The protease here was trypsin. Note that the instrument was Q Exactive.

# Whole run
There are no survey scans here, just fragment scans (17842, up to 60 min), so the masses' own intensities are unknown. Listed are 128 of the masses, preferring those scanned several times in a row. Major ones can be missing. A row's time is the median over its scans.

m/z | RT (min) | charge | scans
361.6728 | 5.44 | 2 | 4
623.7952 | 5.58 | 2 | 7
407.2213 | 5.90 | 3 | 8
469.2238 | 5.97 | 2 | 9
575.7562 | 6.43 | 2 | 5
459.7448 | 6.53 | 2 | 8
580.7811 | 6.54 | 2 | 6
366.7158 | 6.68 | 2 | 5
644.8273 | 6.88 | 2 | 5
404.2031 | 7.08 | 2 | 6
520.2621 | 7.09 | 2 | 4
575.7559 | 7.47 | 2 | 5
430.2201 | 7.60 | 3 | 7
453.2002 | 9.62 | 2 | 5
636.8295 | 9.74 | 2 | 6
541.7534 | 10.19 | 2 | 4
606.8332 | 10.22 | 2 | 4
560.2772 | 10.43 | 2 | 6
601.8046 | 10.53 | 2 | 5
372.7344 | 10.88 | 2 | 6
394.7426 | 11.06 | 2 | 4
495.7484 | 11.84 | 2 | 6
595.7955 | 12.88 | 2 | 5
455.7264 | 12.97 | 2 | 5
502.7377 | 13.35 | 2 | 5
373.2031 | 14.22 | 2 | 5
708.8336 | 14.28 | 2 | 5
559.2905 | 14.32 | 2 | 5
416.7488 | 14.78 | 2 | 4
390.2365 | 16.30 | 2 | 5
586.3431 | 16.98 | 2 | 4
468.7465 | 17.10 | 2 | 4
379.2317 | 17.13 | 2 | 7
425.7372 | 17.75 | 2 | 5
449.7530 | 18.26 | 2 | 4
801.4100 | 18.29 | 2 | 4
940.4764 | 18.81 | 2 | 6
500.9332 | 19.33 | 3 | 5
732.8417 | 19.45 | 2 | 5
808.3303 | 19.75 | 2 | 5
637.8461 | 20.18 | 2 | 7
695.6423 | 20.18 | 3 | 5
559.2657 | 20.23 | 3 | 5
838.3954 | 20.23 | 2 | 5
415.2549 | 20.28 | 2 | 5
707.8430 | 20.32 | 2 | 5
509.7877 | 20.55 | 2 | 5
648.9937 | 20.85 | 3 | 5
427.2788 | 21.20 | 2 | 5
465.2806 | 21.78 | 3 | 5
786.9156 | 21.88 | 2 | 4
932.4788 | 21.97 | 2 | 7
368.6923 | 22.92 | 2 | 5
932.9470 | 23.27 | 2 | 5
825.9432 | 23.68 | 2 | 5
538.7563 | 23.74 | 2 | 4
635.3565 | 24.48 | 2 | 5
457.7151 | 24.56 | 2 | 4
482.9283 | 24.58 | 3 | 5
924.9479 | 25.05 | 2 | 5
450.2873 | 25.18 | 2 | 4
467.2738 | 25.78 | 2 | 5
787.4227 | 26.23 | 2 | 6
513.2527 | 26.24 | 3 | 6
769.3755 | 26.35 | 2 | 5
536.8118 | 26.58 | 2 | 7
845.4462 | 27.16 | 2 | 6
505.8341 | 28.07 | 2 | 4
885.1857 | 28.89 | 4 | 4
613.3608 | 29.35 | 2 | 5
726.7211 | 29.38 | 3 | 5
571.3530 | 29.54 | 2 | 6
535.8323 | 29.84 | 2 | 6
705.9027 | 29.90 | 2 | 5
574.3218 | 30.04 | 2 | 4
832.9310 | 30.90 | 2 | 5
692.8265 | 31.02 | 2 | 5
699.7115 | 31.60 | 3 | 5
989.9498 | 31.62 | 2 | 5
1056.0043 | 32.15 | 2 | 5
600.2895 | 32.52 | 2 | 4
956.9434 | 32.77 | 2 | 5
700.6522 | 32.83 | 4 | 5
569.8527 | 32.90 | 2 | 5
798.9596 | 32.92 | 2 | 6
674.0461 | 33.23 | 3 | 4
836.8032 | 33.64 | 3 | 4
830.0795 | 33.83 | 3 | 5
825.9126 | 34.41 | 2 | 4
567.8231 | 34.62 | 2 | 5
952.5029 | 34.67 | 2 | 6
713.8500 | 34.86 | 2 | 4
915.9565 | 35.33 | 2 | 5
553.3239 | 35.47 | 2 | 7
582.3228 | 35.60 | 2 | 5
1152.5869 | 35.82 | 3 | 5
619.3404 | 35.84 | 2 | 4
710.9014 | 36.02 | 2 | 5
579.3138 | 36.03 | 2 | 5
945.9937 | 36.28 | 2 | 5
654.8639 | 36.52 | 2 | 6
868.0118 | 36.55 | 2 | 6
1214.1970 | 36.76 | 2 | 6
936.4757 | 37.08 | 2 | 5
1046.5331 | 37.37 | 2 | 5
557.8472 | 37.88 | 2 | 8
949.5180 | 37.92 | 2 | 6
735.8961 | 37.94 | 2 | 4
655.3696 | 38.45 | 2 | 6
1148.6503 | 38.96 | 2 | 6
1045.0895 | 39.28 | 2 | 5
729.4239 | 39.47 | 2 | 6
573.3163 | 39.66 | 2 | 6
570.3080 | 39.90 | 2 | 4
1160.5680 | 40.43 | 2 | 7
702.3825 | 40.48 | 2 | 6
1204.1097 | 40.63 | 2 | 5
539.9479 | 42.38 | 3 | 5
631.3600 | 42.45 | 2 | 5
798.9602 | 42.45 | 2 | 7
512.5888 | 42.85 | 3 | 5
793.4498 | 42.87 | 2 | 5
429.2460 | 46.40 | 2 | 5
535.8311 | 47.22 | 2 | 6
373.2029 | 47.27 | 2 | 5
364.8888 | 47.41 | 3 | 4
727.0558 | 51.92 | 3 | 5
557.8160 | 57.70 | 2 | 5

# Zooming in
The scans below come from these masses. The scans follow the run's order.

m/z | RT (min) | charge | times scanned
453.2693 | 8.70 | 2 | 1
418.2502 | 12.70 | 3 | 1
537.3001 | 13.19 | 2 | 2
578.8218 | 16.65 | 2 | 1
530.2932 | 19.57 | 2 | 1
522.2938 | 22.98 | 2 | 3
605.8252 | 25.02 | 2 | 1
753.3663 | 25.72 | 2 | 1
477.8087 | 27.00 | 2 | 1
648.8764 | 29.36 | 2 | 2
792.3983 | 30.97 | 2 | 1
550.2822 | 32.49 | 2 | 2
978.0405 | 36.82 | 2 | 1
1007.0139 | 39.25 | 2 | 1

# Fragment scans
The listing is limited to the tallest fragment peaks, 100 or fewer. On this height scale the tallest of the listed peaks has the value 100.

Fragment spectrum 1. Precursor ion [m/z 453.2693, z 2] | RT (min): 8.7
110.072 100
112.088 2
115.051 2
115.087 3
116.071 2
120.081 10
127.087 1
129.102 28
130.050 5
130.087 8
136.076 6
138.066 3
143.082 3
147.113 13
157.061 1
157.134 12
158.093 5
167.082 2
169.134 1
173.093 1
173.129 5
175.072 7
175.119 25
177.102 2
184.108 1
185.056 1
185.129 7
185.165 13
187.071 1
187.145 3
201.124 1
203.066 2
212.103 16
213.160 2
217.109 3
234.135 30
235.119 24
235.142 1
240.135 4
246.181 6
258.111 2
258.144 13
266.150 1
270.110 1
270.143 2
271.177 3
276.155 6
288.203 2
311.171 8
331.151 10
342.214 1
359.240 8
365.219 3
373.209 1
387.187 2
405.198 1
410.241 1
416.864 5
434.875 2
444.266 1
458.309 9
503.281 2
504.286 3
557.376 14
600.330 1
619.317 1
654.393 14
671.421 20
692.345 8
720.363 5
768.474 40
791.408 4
Ion assignments:
H immonium	110.072
R-NH3 immonium	112.088
int(AL-CO)	157.134
y1-NH3	158.093
y1	175.119
int(PN-CO)	184.108
int(AL)	185.129
int(PN)	212.103
b2-H2O	217.109
b2	235.119
y2-NH3	271.177
y2	288.203
int(PNV)	311.171
b3-H2O	331.151
y3-NH3	342.214
y3	359.240
int(PNVV)	410.241
p-H2O++	444.266
y4	458.309
y5	557.376
b6-H2O	600.330
y6-NH3	654.393
y6	671.421
y7	768.474
Best match: HPNVVALR
Probability: 99%

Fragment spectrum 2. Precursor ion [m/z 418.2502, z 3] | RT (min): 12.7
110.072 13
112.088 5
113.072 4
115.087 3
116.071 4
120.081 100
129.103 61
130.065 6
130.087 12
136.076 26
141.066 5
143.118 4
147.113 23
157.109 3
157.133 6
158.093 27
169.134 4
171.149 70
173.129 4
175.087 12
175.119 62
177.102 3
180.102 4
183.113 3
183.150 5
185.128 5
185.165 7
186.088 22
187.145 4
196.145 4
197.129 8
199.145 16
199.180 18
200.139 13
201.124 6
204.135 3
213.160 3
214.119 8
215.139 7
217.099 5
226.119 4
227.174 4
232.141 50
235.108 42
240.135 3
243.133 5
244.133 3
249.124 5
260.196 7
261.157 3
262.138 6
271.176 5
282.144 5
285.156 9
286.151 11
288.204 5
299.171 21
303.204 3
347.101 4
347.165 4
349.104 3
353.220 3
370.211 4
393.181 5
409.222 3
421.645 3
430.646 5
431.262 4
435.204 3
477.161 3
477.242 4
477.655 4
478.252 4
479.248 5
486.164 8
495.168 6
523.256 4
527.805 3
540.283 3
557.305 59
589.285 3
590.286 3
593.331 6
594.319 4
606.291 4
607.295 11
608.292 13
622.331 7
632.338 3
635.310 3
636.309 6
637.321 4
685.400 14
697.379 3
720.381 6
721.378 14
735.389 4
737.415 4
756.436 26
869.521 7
Ion assignments:
R-NH3 immonium	112.088
y1-H2O	157.109
y1-NH3	158.093
a2	171.149
y1	175.119
b2	199.145
y2	232.141
int(VNA)	285.156
int(NAL)	299.171
y3	347.165
y7-NH3++	370.211
y10++	527.805
y5-NH3	540.283
y5	557.305
y6	685.400
y7	756.436
y8	869.521
Best match: VVNALAKPIDGR
Probability: 99%

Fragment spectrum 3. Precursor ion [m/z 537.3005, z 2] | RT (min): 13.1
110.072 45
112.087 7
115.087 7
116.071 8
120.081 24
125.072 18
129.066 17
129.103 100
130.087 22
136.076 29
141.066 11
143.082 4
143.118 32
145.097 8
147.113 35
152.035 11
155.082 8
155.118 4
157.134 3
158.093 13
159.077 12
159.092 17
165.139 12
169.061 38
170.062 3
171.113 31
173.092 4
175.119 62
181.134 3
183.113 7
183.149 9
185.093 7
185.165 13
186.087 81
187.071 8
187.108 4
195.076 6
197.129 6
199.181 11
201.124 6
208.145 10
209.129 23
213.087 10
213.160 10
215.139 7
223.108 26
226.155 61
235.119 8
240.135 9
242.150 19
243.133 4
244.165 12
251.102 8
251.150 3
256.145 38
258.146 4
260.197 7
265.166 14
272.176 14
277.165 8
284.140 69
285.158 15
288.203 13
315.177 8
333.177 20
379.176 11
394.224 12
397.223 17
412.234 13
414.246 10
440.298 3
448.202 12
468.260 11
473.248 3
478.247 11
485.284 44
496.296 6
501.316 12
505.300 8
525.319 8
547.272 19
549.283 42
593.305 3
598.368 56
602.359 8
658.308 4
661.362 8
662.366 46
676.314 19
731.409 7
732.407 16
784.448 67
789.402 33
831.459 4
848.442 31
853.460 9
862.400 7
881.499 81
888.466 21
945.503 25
Ion assignments:
R-NH3 immonium	112.087
y1-NH3	158.093
W immonium	159.092
y1	175.119
b2-H2O	208.145
b2-NH3	209.129
b2	226.155
y3-CH4SO	315.177
y3	379.176
b3-H2O	394.224
int(PWI)	397.223
b3	412.234
y4-CH4SO	414.246
int(PWIA)	468.260
y4	478.247
y5-CH4SO	485.284
p-CH4SO++	505.300
b4	525.319
y5	549.283
y6-CH4SO	598.368
y6	662.366
y7-CH4SO	784.448
y7	848.442
y8-CH4SO	881.499
y8	945.503
Best match: KPWIAVGM[+15.9949]R
Probability: 99%
Likely interfering peptide: GQVLEVDGEK, 2+, precursor 537.28. Ions: y1 147.113, b2 186.087, b3 285.158, y3 333.177, y4 448.202, y5 547.272, y6 676.314, y7 789.402, y8 888.466

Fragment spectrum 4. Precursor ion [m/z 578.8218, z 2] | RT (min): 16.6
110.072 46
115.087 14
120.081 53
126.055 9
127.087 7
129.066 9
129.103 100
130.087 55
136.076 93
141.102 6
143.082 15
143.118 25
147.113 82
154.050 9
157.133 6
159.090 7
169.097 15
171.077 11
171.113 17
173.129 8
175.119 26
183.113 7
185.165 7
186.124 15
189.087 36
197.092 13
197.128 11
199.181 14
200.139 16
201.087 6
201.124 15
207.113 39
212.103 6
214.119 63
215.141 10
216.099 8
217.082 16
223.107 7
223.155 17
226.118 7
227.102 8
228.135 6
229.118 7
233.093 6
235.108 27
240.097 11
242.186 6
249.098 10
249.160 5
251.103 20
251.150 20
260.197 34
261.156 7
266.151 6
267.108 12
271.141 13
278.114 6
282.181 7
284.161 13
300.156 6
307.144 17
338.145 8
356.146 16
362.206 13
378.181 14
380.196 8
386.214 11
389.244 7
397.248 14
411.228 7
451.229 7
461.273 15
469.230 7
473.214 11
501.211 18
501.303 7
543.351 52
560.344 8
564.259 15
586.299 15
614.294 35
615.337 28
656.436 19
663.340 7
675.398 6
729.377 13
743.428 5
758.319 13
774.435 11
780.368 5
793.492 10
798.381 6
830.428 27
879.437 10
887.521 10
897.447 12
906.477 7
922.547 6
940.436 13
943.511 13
Ion assignments:
H immonium	110.072
y1-H2O	129.103
y1-NH3	130.087
Y immonium	136.076
y1	147.113
a2	207.113
b2	235.108
y2-H2O	242.186
y2	260.197
int(PSV-H2O)	266.151
int(PSV)	284.161
int(AEH)	338.145
int(EHL)	380.196
y7++	397.248
int(AEHL)	451.229
a4	473.214
b4	501.211
y5	543.351
a5	586.299
b5	614.294
y6	656.436
b7-H2O	780.368
y7	793.492
b7	798.381
b8-H2O	879.437
b8	897.447
Best match: YAEHLPSVLK
Probability: 99%

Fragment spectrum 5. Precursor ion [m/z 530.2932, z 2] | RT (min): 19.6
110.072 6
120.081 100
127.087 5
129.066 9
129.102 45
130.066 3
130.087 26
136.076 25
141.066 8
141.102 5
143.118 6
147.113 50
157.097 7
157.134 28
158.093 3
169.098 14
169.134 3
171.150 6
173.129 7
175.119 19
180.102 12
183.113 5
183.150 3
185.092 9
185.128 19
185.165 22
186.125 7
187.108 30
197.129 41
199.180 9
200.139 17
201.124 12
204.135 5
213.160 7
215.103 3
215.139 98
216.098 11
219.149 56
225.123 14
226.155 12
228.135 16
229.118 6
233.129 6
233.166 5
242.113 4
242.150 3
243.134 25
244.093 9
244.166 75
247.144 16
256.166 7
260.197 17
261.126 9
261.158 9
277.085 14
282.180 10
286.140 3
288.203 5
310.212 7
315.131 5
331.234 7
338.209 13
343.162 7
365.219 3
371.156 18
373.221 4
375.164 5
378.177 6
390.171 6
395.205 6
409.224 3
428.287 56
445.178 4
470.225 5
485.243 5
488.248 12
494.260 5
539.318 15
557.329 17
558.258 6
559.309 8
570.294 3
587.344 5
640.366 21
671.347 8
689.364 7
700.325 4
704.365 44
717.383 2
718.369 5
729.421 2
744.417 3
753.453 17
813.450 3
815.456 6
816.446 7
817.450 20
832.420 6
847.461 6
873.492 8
Ion assignments:
y1-H2O	129.102
y1-NH3	130.087
y1	147.113
a2	215.139
b2-H2O	225.123
b2	243.134
y2	260.197
int(PAL)	282.180
y3	331.234
b3-H2O	338.209
int(IM[+15.9949]E)	390.171
y7++	409.224
y4	428.287
int(M[+15.9949]EPA)	445.178
b4-H2O	485.243
y5-H2O	539.318
y5	557.329
y6-CH4SO	640.366
y6	704.365
y7-CH4SO	753.453
y7	817.450
Best match: ELIM[+15.9949]EPALK
Probability: 99%

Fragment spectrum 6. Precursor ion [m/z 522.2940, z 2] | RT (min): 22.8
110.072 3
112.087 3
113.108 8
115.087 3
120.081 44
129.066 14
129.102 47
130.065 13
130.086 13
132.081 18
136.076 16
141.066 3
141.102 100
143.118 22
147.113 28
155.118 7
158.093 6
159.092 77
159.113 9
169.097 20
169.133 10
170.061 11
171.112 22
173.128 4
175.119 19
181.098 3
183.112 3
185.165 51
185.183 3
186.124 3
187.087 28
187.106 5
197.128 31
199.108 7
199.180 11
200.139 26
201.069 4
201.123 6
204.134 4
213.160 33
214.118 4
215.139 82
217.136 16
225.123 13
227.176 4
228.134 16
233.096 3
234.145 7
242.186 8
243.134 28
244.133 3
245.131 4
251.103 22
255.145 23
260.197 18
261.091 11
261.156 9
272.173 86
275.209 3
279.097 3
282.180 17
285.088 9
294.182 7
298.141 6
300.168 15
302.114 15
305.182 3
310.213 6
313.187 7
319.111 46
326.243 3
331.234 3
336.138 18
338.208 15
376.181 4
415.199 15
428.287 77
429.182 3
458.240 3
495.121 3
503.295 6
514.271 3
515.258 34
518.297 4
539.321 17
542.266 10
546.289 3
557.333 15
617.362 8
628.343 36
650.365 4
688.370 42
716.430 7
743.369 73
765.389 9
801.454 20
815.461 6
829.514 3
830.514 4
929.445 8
Compared with scan 5, this peptide measures about 16.00 Da lighter. Recurring here: scan 5's b2, y1, y2, y3, y4 and y5. Shifted by that mass: that scan's y6 to 688.370, y7 to 801.454.
Ion assignments:
y1-H2O	129.102
y1-NH3	130.086
y1	147.113
a2	215.139
b2-H2O	225.123
y2-H2O	242.186
b2	243.134
y2	260.197
int(PAL)	282.180
int(EPA)	298.141
y3	331.234
b3-H2O	338.208
y4	428.287
int(MEPA)	429.182
y5-H2O	539.321
y5	557.333
y6	688.370
y7	801.454
Best match: ELIMEPALK
Probability: 99%

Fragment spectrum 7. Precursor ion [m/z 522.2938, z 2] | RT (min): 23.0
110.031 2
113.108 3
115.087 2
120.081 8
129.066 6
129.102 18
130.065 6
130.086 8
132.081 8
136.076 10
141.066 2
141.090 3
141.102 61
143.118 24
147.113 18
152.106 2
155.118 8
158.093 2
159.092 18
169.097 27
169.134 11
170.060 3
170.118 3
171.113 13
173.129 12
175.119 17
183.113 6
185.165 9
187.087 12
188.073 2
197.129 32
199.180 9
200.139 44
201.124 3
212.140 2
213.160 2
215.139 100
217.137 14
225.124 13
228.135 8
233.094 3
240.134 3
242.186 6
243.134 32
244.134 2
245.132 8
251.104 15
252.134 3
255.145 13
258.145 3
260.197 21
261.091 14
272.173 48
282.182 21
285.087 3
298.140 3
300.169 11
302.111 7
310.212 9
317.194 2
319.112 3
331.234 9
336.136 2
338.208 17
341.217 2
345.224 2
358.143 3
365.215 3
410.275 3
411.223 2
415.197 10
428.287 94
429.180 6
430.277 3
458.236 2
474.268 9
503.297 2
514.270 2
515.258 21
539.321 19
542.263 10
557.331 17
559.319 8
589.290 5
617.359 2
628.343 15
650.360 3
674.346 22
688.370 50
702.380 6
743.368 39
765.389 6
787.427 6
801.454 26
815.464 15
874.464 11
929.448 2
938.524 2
The same precursor as scan 6 and at about the same time. Shared peaks include that scan's b2, y1, y2, y3, y4, y5, y6 and y7.
Ion assignments:
y1-H2O	129.102
y1-NH3	130.086
y1	147.113
a2	215.139
b2-H2O	225.124
y2-H2O	242.186
b2	243.134
y2	260.197
int(PAL)	282.182
int(EPA)	298.140
y3	331.234
b3-H2O	338.208
int(MEP)	358.143
y4-H2O	410.275
int(EPAL)	411.223
y4	428.287
int(MEPA)	429.180
y5-H2O	539.321
y5	557.331
y6	688.370
y7	801.454
Best match: ELIMEPALK
Probability: 99%

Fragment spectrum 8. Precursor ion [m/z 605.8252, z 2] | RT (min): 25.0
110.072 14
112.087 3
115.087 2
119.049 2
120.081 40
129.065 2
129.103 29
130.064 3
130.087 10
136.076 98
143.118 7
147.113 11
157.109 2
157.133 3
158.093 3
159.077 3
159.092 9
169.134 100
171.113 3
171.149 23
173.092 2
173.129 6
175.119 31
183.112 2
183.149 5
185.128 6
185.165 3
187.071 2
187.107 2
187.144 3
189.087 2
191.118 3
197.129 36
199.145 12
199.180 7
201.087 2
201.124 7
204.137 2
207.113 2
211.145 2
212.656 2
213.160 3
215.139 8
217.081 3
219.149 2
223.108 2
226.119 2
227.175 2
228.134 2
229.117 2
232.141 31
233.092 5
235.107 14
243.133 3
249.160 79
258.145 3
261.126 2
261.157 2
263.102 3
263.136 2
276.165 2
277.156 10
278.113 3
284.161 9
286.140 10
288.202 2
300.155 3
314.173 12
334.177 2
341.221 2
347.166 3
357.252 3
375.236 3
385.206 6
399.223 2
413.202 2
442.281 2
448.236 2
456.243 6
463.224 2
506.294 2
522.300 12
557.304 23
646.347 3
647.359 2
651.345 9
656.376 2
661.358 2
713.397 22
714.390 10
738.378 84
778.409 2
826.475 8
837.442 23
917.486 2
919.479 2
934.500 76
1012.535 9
Ion assignments:
R-NH3 immonium	112.087
F immonium	120.081
Y immonium	136.076
y1-H2O	157.109
y1-NH3	158.093
int(PV-CO)	169.134
int(VT-CO)	173.129
y1	175.119
int(VT-H2O)	183.112
int(IP-CO)	183.149
int(VS)	187.107
int(SE-CO)	189.087
int(PV)	197.129
int(VT)	201.124
int(IP)	211.145
int(SE)	217.081
a2	249.160
y2	276.165
b2	277.156
int(PVS)	284.161
y3	375.236
int(PVSE)	413.202
y4	522.300
y5	651.345
y6	738.378
y7	837.442
b8-H2O	917.486
y8	934.500
Best match: YIPVSEFVTR
Probability: 99%

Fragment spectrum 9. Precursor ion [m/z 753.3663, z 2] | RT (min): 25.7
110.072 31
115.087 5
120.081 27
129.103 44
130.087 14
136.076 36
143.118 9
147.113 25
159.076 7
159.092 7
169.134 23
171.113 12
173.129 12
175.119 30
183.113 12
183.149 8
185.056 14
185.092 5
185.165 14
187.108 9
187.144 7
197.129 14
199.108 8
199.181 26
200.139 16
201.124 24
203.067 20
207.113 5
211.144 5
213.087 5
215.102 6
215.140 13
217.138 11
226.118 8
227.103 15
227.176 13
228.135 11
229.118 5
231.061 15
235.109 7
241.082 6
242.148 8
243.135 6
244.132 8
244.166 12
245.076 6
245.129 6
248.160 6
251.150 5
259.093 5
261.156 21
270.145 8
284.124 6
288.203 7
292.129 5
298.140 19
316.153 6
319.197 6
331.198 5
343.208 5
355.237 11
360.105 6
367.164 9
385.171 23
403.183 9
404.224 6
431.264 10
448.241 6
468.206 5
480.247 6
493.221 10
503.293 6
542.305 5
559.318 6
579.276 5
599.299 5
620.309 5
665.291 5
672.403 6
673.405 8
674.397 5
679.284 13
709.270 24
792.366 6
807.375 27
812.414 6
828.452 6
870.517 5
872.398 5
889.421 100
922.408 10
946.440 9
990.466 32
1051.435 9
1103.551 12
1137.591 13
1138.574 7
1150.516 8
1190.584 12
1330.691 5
Ion assignments:
y1	175.119
b2-H2O	185.056
b2	203.067
b3-H2O	298.140
b3	316.153
b4-H2O	385.171
b4	403.183
y4	493.221
b6-H2O	599.299
y6	679.284
y7	792.366
y8-NH3	872.398
y8	889.421
y9	990.466
y10	1103.551
y11	1190.584
Best match: DSLSLTPLGEAC[+57.0215]SR
Probability: 99%

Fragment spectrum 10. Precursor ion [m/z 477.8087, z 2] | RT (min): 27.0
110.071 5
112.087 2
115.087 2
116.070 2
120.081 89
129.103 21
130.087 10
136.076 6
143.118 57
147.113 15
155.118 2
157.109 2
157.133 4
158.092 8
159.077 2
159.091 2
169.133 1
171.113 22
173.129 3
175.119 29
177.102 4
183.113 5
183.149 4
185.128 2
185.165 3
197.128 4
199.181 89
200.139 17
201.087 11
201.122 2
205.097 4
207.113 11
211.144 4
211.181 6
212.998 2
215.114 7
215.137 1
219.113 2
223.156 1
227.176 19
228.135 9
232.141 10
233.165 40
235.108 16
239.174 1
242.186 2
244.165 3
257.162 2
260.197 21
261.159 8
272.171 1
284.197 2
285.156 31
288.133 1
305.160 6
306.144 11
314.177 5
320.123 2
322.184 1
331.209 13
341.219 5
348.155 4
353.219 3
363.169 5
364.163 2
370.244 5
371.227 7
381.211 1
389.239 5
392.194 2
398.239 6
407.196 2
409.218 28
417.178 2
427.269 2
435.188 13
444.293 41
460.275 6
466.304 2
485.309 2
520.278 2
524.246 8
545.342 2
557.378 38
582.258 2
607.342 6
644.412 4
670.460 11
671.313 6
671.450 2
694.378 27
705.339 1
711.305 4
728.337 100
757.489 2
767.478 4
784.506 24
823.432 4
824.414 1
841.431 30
Ion assignments:
R-NH3 immonium	112.087
a2	143.118
y1-H2O	157.109
y1-NH3	158.092
b2	171.113
y1	175.119
y2-NH3	215.114
y2	232.141
a3	257.162
b3	285.156
y3	331.209
int(LNL)	341.219
a4	370.244
b4-NH3	381.211
b4	398.239
y4-NH3	427.269
y4	444.293
y5	557.378
y6	670.460
y7-NH3	767.478
y7	784.506
Best match: GLNLILVGR
Probability: 99%

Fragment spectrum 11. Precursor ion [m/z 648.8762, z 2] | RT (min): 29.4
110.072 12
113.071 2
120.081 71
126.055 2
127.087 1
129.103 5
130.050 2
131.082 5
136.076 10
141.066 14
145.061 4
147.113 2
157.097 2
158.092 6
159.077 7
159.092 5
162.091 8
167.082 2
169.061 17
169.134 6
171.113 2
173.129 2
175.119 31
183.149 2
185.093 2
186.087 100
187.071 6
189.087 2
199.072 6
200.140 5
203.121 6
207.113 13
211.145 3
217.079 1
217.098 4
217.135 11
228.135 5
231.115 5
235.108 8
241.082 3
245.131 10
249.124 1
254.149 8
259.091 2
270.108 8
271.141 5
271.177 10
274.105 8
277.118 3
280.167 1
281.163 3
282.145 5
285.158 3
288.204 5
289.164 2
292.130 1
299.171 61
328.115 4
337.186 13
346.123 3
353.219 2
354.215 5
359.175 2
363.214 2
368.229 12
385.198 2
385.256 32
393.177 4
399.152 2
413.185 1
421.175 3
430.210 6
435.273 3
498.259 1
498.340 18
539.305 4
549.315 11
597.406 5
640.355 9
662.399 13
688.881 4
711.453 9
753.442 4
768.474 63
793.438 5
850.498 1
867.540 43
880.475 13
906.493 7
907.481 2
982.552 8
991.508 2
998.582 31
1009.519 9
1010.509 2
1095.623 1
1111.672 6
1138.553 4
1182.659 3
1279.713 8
Ion assignments:
int(VG-CO)	129.103
int(VG)	157.097
a2	158.092
b2-NH3	169.061
y1	175.119
int(LP-CO)	183.149
b2	186.087
int(NL-CO)	200.140
int(MV-CO)	203.121
int(LP)	211.145
int(LM-CO)	217.135
int(NL)	228.135
int(MV)	231.115
int(LM)	245.131
int(VGN)	271.141
a3	271.177
b3-H2O	281.163
b3-NH3	282.145
y2	288.204
b3	299.171
int(NLM)	359.175
y3-NH3	368.229
y3	385.256
b4-NH3	413.185
b4	430.210
y4	498.340
y5	597.406
y6	711.453
y7	768.474
y8	867.540
y9	998.582
y10	1111.672
Best match: ANLMVGNVLPLR
Probability: 99%

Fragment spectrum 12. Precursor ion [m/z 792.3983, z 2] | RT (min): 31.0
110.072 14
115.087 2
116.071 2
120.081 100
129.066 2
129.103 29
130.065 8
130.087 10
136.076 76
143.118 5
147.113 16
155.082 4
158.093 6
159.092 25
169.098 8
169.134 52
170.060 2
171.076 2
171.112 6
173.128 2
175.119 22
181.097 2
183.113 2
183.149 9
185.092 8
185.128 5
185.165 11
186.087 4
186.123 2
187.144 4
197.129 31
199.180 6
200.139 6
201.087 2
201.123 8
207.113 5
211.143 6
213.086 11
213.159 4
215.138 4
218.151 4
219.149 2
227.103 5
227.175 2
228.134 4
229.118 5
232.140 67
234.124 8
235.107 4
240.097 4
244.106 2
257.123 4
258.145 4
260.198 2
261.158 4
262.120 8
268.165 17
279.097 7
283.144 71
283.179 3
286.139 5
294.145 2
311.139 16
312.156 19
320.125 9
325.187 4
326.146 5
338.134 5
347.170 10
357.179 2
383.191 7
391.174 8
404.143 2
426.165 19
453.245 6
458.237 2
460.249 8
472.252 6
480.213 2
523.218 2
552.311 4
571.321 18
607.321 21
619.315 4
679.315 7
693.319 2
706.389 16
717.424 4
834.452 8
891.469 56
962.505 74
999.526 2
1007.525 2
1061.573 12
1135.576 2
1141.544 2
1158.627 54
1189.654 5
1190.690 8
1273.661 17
Ion assignments:
F immonium	120.081
int(AG)	129.066
Y immonium	136.076
int(VA-CO)	143.118
y1-NH3	158.093
int(PV-CO)	169.134
int(VA)	171.112
y1	175.119
int(DP-CO)	185.092
int(GQ)	186.087
int(PV)	197.129
int(QV-CO)	200.139
int(LD-CO)	201.123
int(DP)	213.086
int(QV)	228.134
int(LD)	229.118
y2	232.140
int(AGQ)	257.123
int(FL)	261.158
int(PVA)	268.165
int(YD)	279.097
a2	283.144
int(LDG)	286.139
b2	311.139
int(DPV)	312.156
int(PVAG)	325.187
y3	347.170
int(DPVA)	383.191
b3	426.165
int(PVAGQ)	453.245
y4	460.249
b4	523.218
int(PVAGQV)	552.311
y5	607.321
b6	693.319
y6	706.389
y7	834.452
y8	891.469
y9	962.505
y10	1061.573
y11	1158.627
y12	1273.661
Best match: FYDPVAGQVFLDGR
Probability: 99%

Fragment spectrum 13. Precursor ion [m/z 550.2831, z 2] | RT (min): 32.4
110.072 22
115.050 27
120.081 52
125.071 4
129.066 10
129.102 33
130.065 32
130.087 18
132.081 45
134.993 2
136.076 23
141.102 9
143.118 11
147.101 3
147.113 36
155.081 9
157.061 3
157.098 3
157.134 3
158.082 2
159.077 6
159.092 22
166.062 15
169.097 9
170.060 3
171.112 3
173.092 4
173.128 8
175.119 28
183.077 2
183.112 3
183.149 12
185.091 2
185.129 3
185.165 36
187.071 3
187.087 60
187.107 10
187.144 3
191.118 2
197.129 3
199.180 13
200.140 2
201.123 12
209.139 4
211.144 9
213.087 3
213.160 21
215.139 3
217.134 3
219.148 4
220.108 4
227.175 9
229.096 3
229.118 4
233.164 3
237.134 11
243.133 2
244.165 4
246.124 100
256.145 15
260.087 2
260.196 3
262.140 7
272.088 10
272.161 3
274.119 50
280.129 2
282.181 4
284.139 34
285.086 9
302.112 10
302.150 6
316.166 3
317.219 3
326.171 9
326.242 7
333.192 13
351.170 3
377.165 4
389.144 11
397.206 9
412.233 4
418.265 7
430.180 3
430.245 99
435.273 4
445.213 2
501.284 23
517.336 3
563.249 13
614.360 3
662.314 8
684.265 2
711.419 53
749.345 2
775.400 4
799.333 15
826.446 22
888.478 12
Ion assignments:
y1-H2O	129.102
y1-NH3	130.087
y1	147.113
W immonium	159.092
a2	246.124
b2	274.119
int(PLA)	282.181
y2-NH3	316.166
int(DPL)	326.171
y2	333.192
b3	389.144
int(DPLA)	397.206
y3-H2O	412.233
y3	430.245
y4	501.284
y6	711.419
y7	826.446
Best match: SWDPLAPWK
Probability: 99%
Likely interfering peptide: VLLLVWDDK, 2+, precursor 550.82. Ions: b2 213.160, y2 262.140, b3 326.242, y3 377.165, y4 563.249, y5 662.314, y6 775.400, y7 888.478

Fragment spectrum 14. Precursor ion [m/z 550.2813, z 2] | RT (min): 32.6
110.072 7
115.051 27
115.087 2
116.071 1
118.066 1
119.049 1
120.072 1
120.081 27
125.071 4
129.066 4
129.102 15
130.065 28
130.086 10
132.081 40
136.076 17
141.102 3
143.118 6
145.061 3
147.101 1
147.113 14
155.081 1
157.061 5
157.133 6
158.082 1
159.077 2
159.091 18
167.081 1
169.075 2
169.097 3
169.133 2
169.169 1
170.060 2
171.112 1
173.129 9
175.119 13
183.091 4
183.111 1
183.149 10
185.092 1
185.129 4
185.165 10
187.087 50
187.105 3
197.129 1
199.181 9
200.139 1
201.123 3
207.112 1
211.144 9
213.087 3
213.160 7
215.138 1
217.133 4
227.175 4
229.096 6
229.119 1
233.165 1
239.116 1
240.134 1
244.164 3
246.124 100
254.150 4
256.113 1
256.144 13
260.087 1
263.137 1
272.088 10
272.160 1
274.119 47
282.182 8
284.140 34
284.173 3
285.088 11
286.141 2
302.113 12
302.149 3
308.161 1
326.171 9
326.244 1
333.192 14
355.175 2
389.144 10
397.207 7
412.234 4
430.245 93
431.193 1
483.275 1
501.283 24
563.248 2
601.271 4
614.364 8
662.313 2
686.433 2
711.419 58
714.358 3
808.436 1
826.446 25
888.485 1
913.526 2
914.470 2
Same precursor as scan 13 and at about the same time. The peaks in common include scan 13's b2, b3, y1, y2, y3, y4, y6 and y7.
Ion assignments:
y1-H2O	129.102
y1-NH3	130.086
int(AP-CO)	141.102
y1	147.113
int(LA-CO)	157.133
W immonium	159.091
int(AP)	169.097
int(PL-CO)	183.149
int(DP-CO)	185.092
int(LA)	185.129
int(PL)	211.144
int(DP)	213.087
a2	246.124
int(PW-CO)	256.144
b2	274.119
int(PLA)	282.182
int(PW)	284.140
int(WD)	302.113
int(DPL)	326.171
y2	333.192
int(APW)	355.175
b3	389.144
int(DPLA)	397.207
y3-H2O	412.234
y3	430.245
y4-H2O	483.275
y4	501.283
y5	614.364
y6	711.419
y7-H2O	808.436
y7	826.446
Best match: SWDPLAPWK
Probability: 99%
Likely interfering peptide: VLLLVWDDK, 2+, precursor 550.82. Ions: b2 213.160, b3 326.244, y4 563.248, y5 662.313, y7 888.485

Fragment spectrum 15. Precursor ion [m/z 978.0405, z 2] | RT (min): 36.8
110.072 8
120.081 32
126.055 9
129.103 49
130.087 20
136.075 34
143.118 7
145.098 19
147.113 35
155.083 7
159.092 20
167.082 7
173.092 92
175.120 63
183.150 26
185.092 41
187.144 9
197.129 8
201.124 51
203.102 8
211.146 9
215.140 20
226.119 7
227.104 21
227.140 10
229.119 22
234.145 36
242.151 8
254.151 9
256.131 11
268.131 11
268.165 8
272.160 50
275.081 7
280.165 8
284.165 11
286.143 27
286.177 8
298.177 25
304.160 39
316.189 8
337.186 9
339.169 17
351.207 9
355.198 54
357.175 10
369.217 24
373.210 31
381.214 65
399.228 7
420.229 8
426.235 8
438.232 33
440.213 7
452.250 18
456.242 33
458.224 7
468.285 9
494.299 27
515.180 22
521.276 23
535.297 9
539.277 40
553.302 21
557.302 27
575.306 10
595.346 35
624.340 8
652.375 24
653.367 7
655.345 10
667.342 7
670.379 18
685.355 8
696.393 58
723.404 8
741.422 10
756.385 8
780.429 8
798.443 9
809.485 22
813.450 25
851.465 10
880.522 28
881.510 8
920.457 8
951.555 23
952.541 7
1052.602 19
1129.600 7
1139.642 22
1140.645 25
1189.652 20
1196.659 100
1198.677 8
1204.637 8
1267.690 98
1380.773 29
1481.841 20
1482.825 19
Ion assignments:
F immonium	120.081
y1-H2O	129.103
y1-NH3	130.087
a2	145.098
y1	147.113
b2-H2O	155.083
b2	173.092
int(TT-H2O)	185.092
int(TL-CO)	187.144
int(TL-H2O)	197.129
int(VT)	201.124
int(TT)	203.102
int(TL)	215.140
y2	234.145
int(LAG)	242.151
b3-H2O	254.151
int(TLA-H2O)	268.165
b3	272.160
int(TLA)	286.177
int(TTL-H2O)	298.177
int(TTL)	316.189
b4-H2O	355.198
b4	373.210
y3	381.214
b5-H2O	456.242
y4	494.299
b6-H2O	557.302
b6	575.306
y5	595.346
b7-H2O	670.379
y6	696.393
y15++	741.422
b9-H2O	798.443
y7	809.485
y8	880.522
y9	951.555
y10	1052.602
y11	1139.642
y11 13C	1140.645
y12	1196.659
y13	1267.690
y14	1380.773
y15	1481.841
Best match: TAVTTTLAGSTAALTTLFSK
Probability: 99%

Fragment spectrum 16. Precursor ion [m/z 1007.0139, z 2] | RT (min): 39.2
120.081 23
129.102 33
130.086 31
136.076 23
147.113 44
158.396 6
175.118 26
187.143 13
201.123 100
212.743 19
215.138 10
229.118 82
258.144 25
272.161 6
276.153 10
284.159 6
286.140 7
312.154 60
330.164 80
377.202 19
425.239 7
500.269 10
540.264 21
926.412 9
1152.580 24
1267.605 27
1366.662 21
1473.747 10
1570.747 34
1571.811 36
Ion assignments:
F immonium	120.081
y1-H2O	129.102
y1-NH3	130.086
Y immonium	136.076
y1	147.113
int(IT-CO)	187.143
a2	201.123
int(IT)	215.138
b2	229.118
y2-H2O	258.144
y2	276.153
b3-H2O	312.154
b3	330.164
y3	377.202
b4-H2O	425.239
b5	500.269
y4	540.264
y7	926.412
y9	1152.580
y10	1267.605
y11	1366.662
b13	1473.747
y13	1570.747
Best match: DITLGFVDLLRDDYTEK
Probability: 99%

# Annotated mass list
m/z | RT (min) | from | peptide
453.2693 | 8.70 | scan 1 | HPNVVALR
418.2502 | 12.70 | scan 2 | VVNALAKPIDGR
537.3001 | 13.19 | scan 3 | KPWIAVGM[+15.9949]R
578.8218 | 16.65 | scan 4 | YAEHLPSVLK
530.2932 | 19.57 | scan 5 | ELIM[+15.9949]EPALK
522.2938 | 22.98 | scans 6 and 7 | ELIMEPALK
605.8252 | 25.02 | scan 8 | YIPVSEFVTR
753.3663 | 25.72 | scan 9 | DSLSLTPLGEAC[+57.0215]SR
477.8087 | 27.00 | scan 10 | GLNLILVGR
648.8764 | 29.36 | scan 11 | ANLMVGNVLPLR
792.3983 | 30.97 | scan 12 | FYDPVAGQVFLDGR
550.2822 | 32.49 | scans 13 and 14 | SWDPLAPWK
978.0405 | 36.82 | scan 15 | TAVTTTLAGSTAALTTLFSK
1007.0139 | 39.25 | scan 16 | DITLGFVDLLRDDYTEK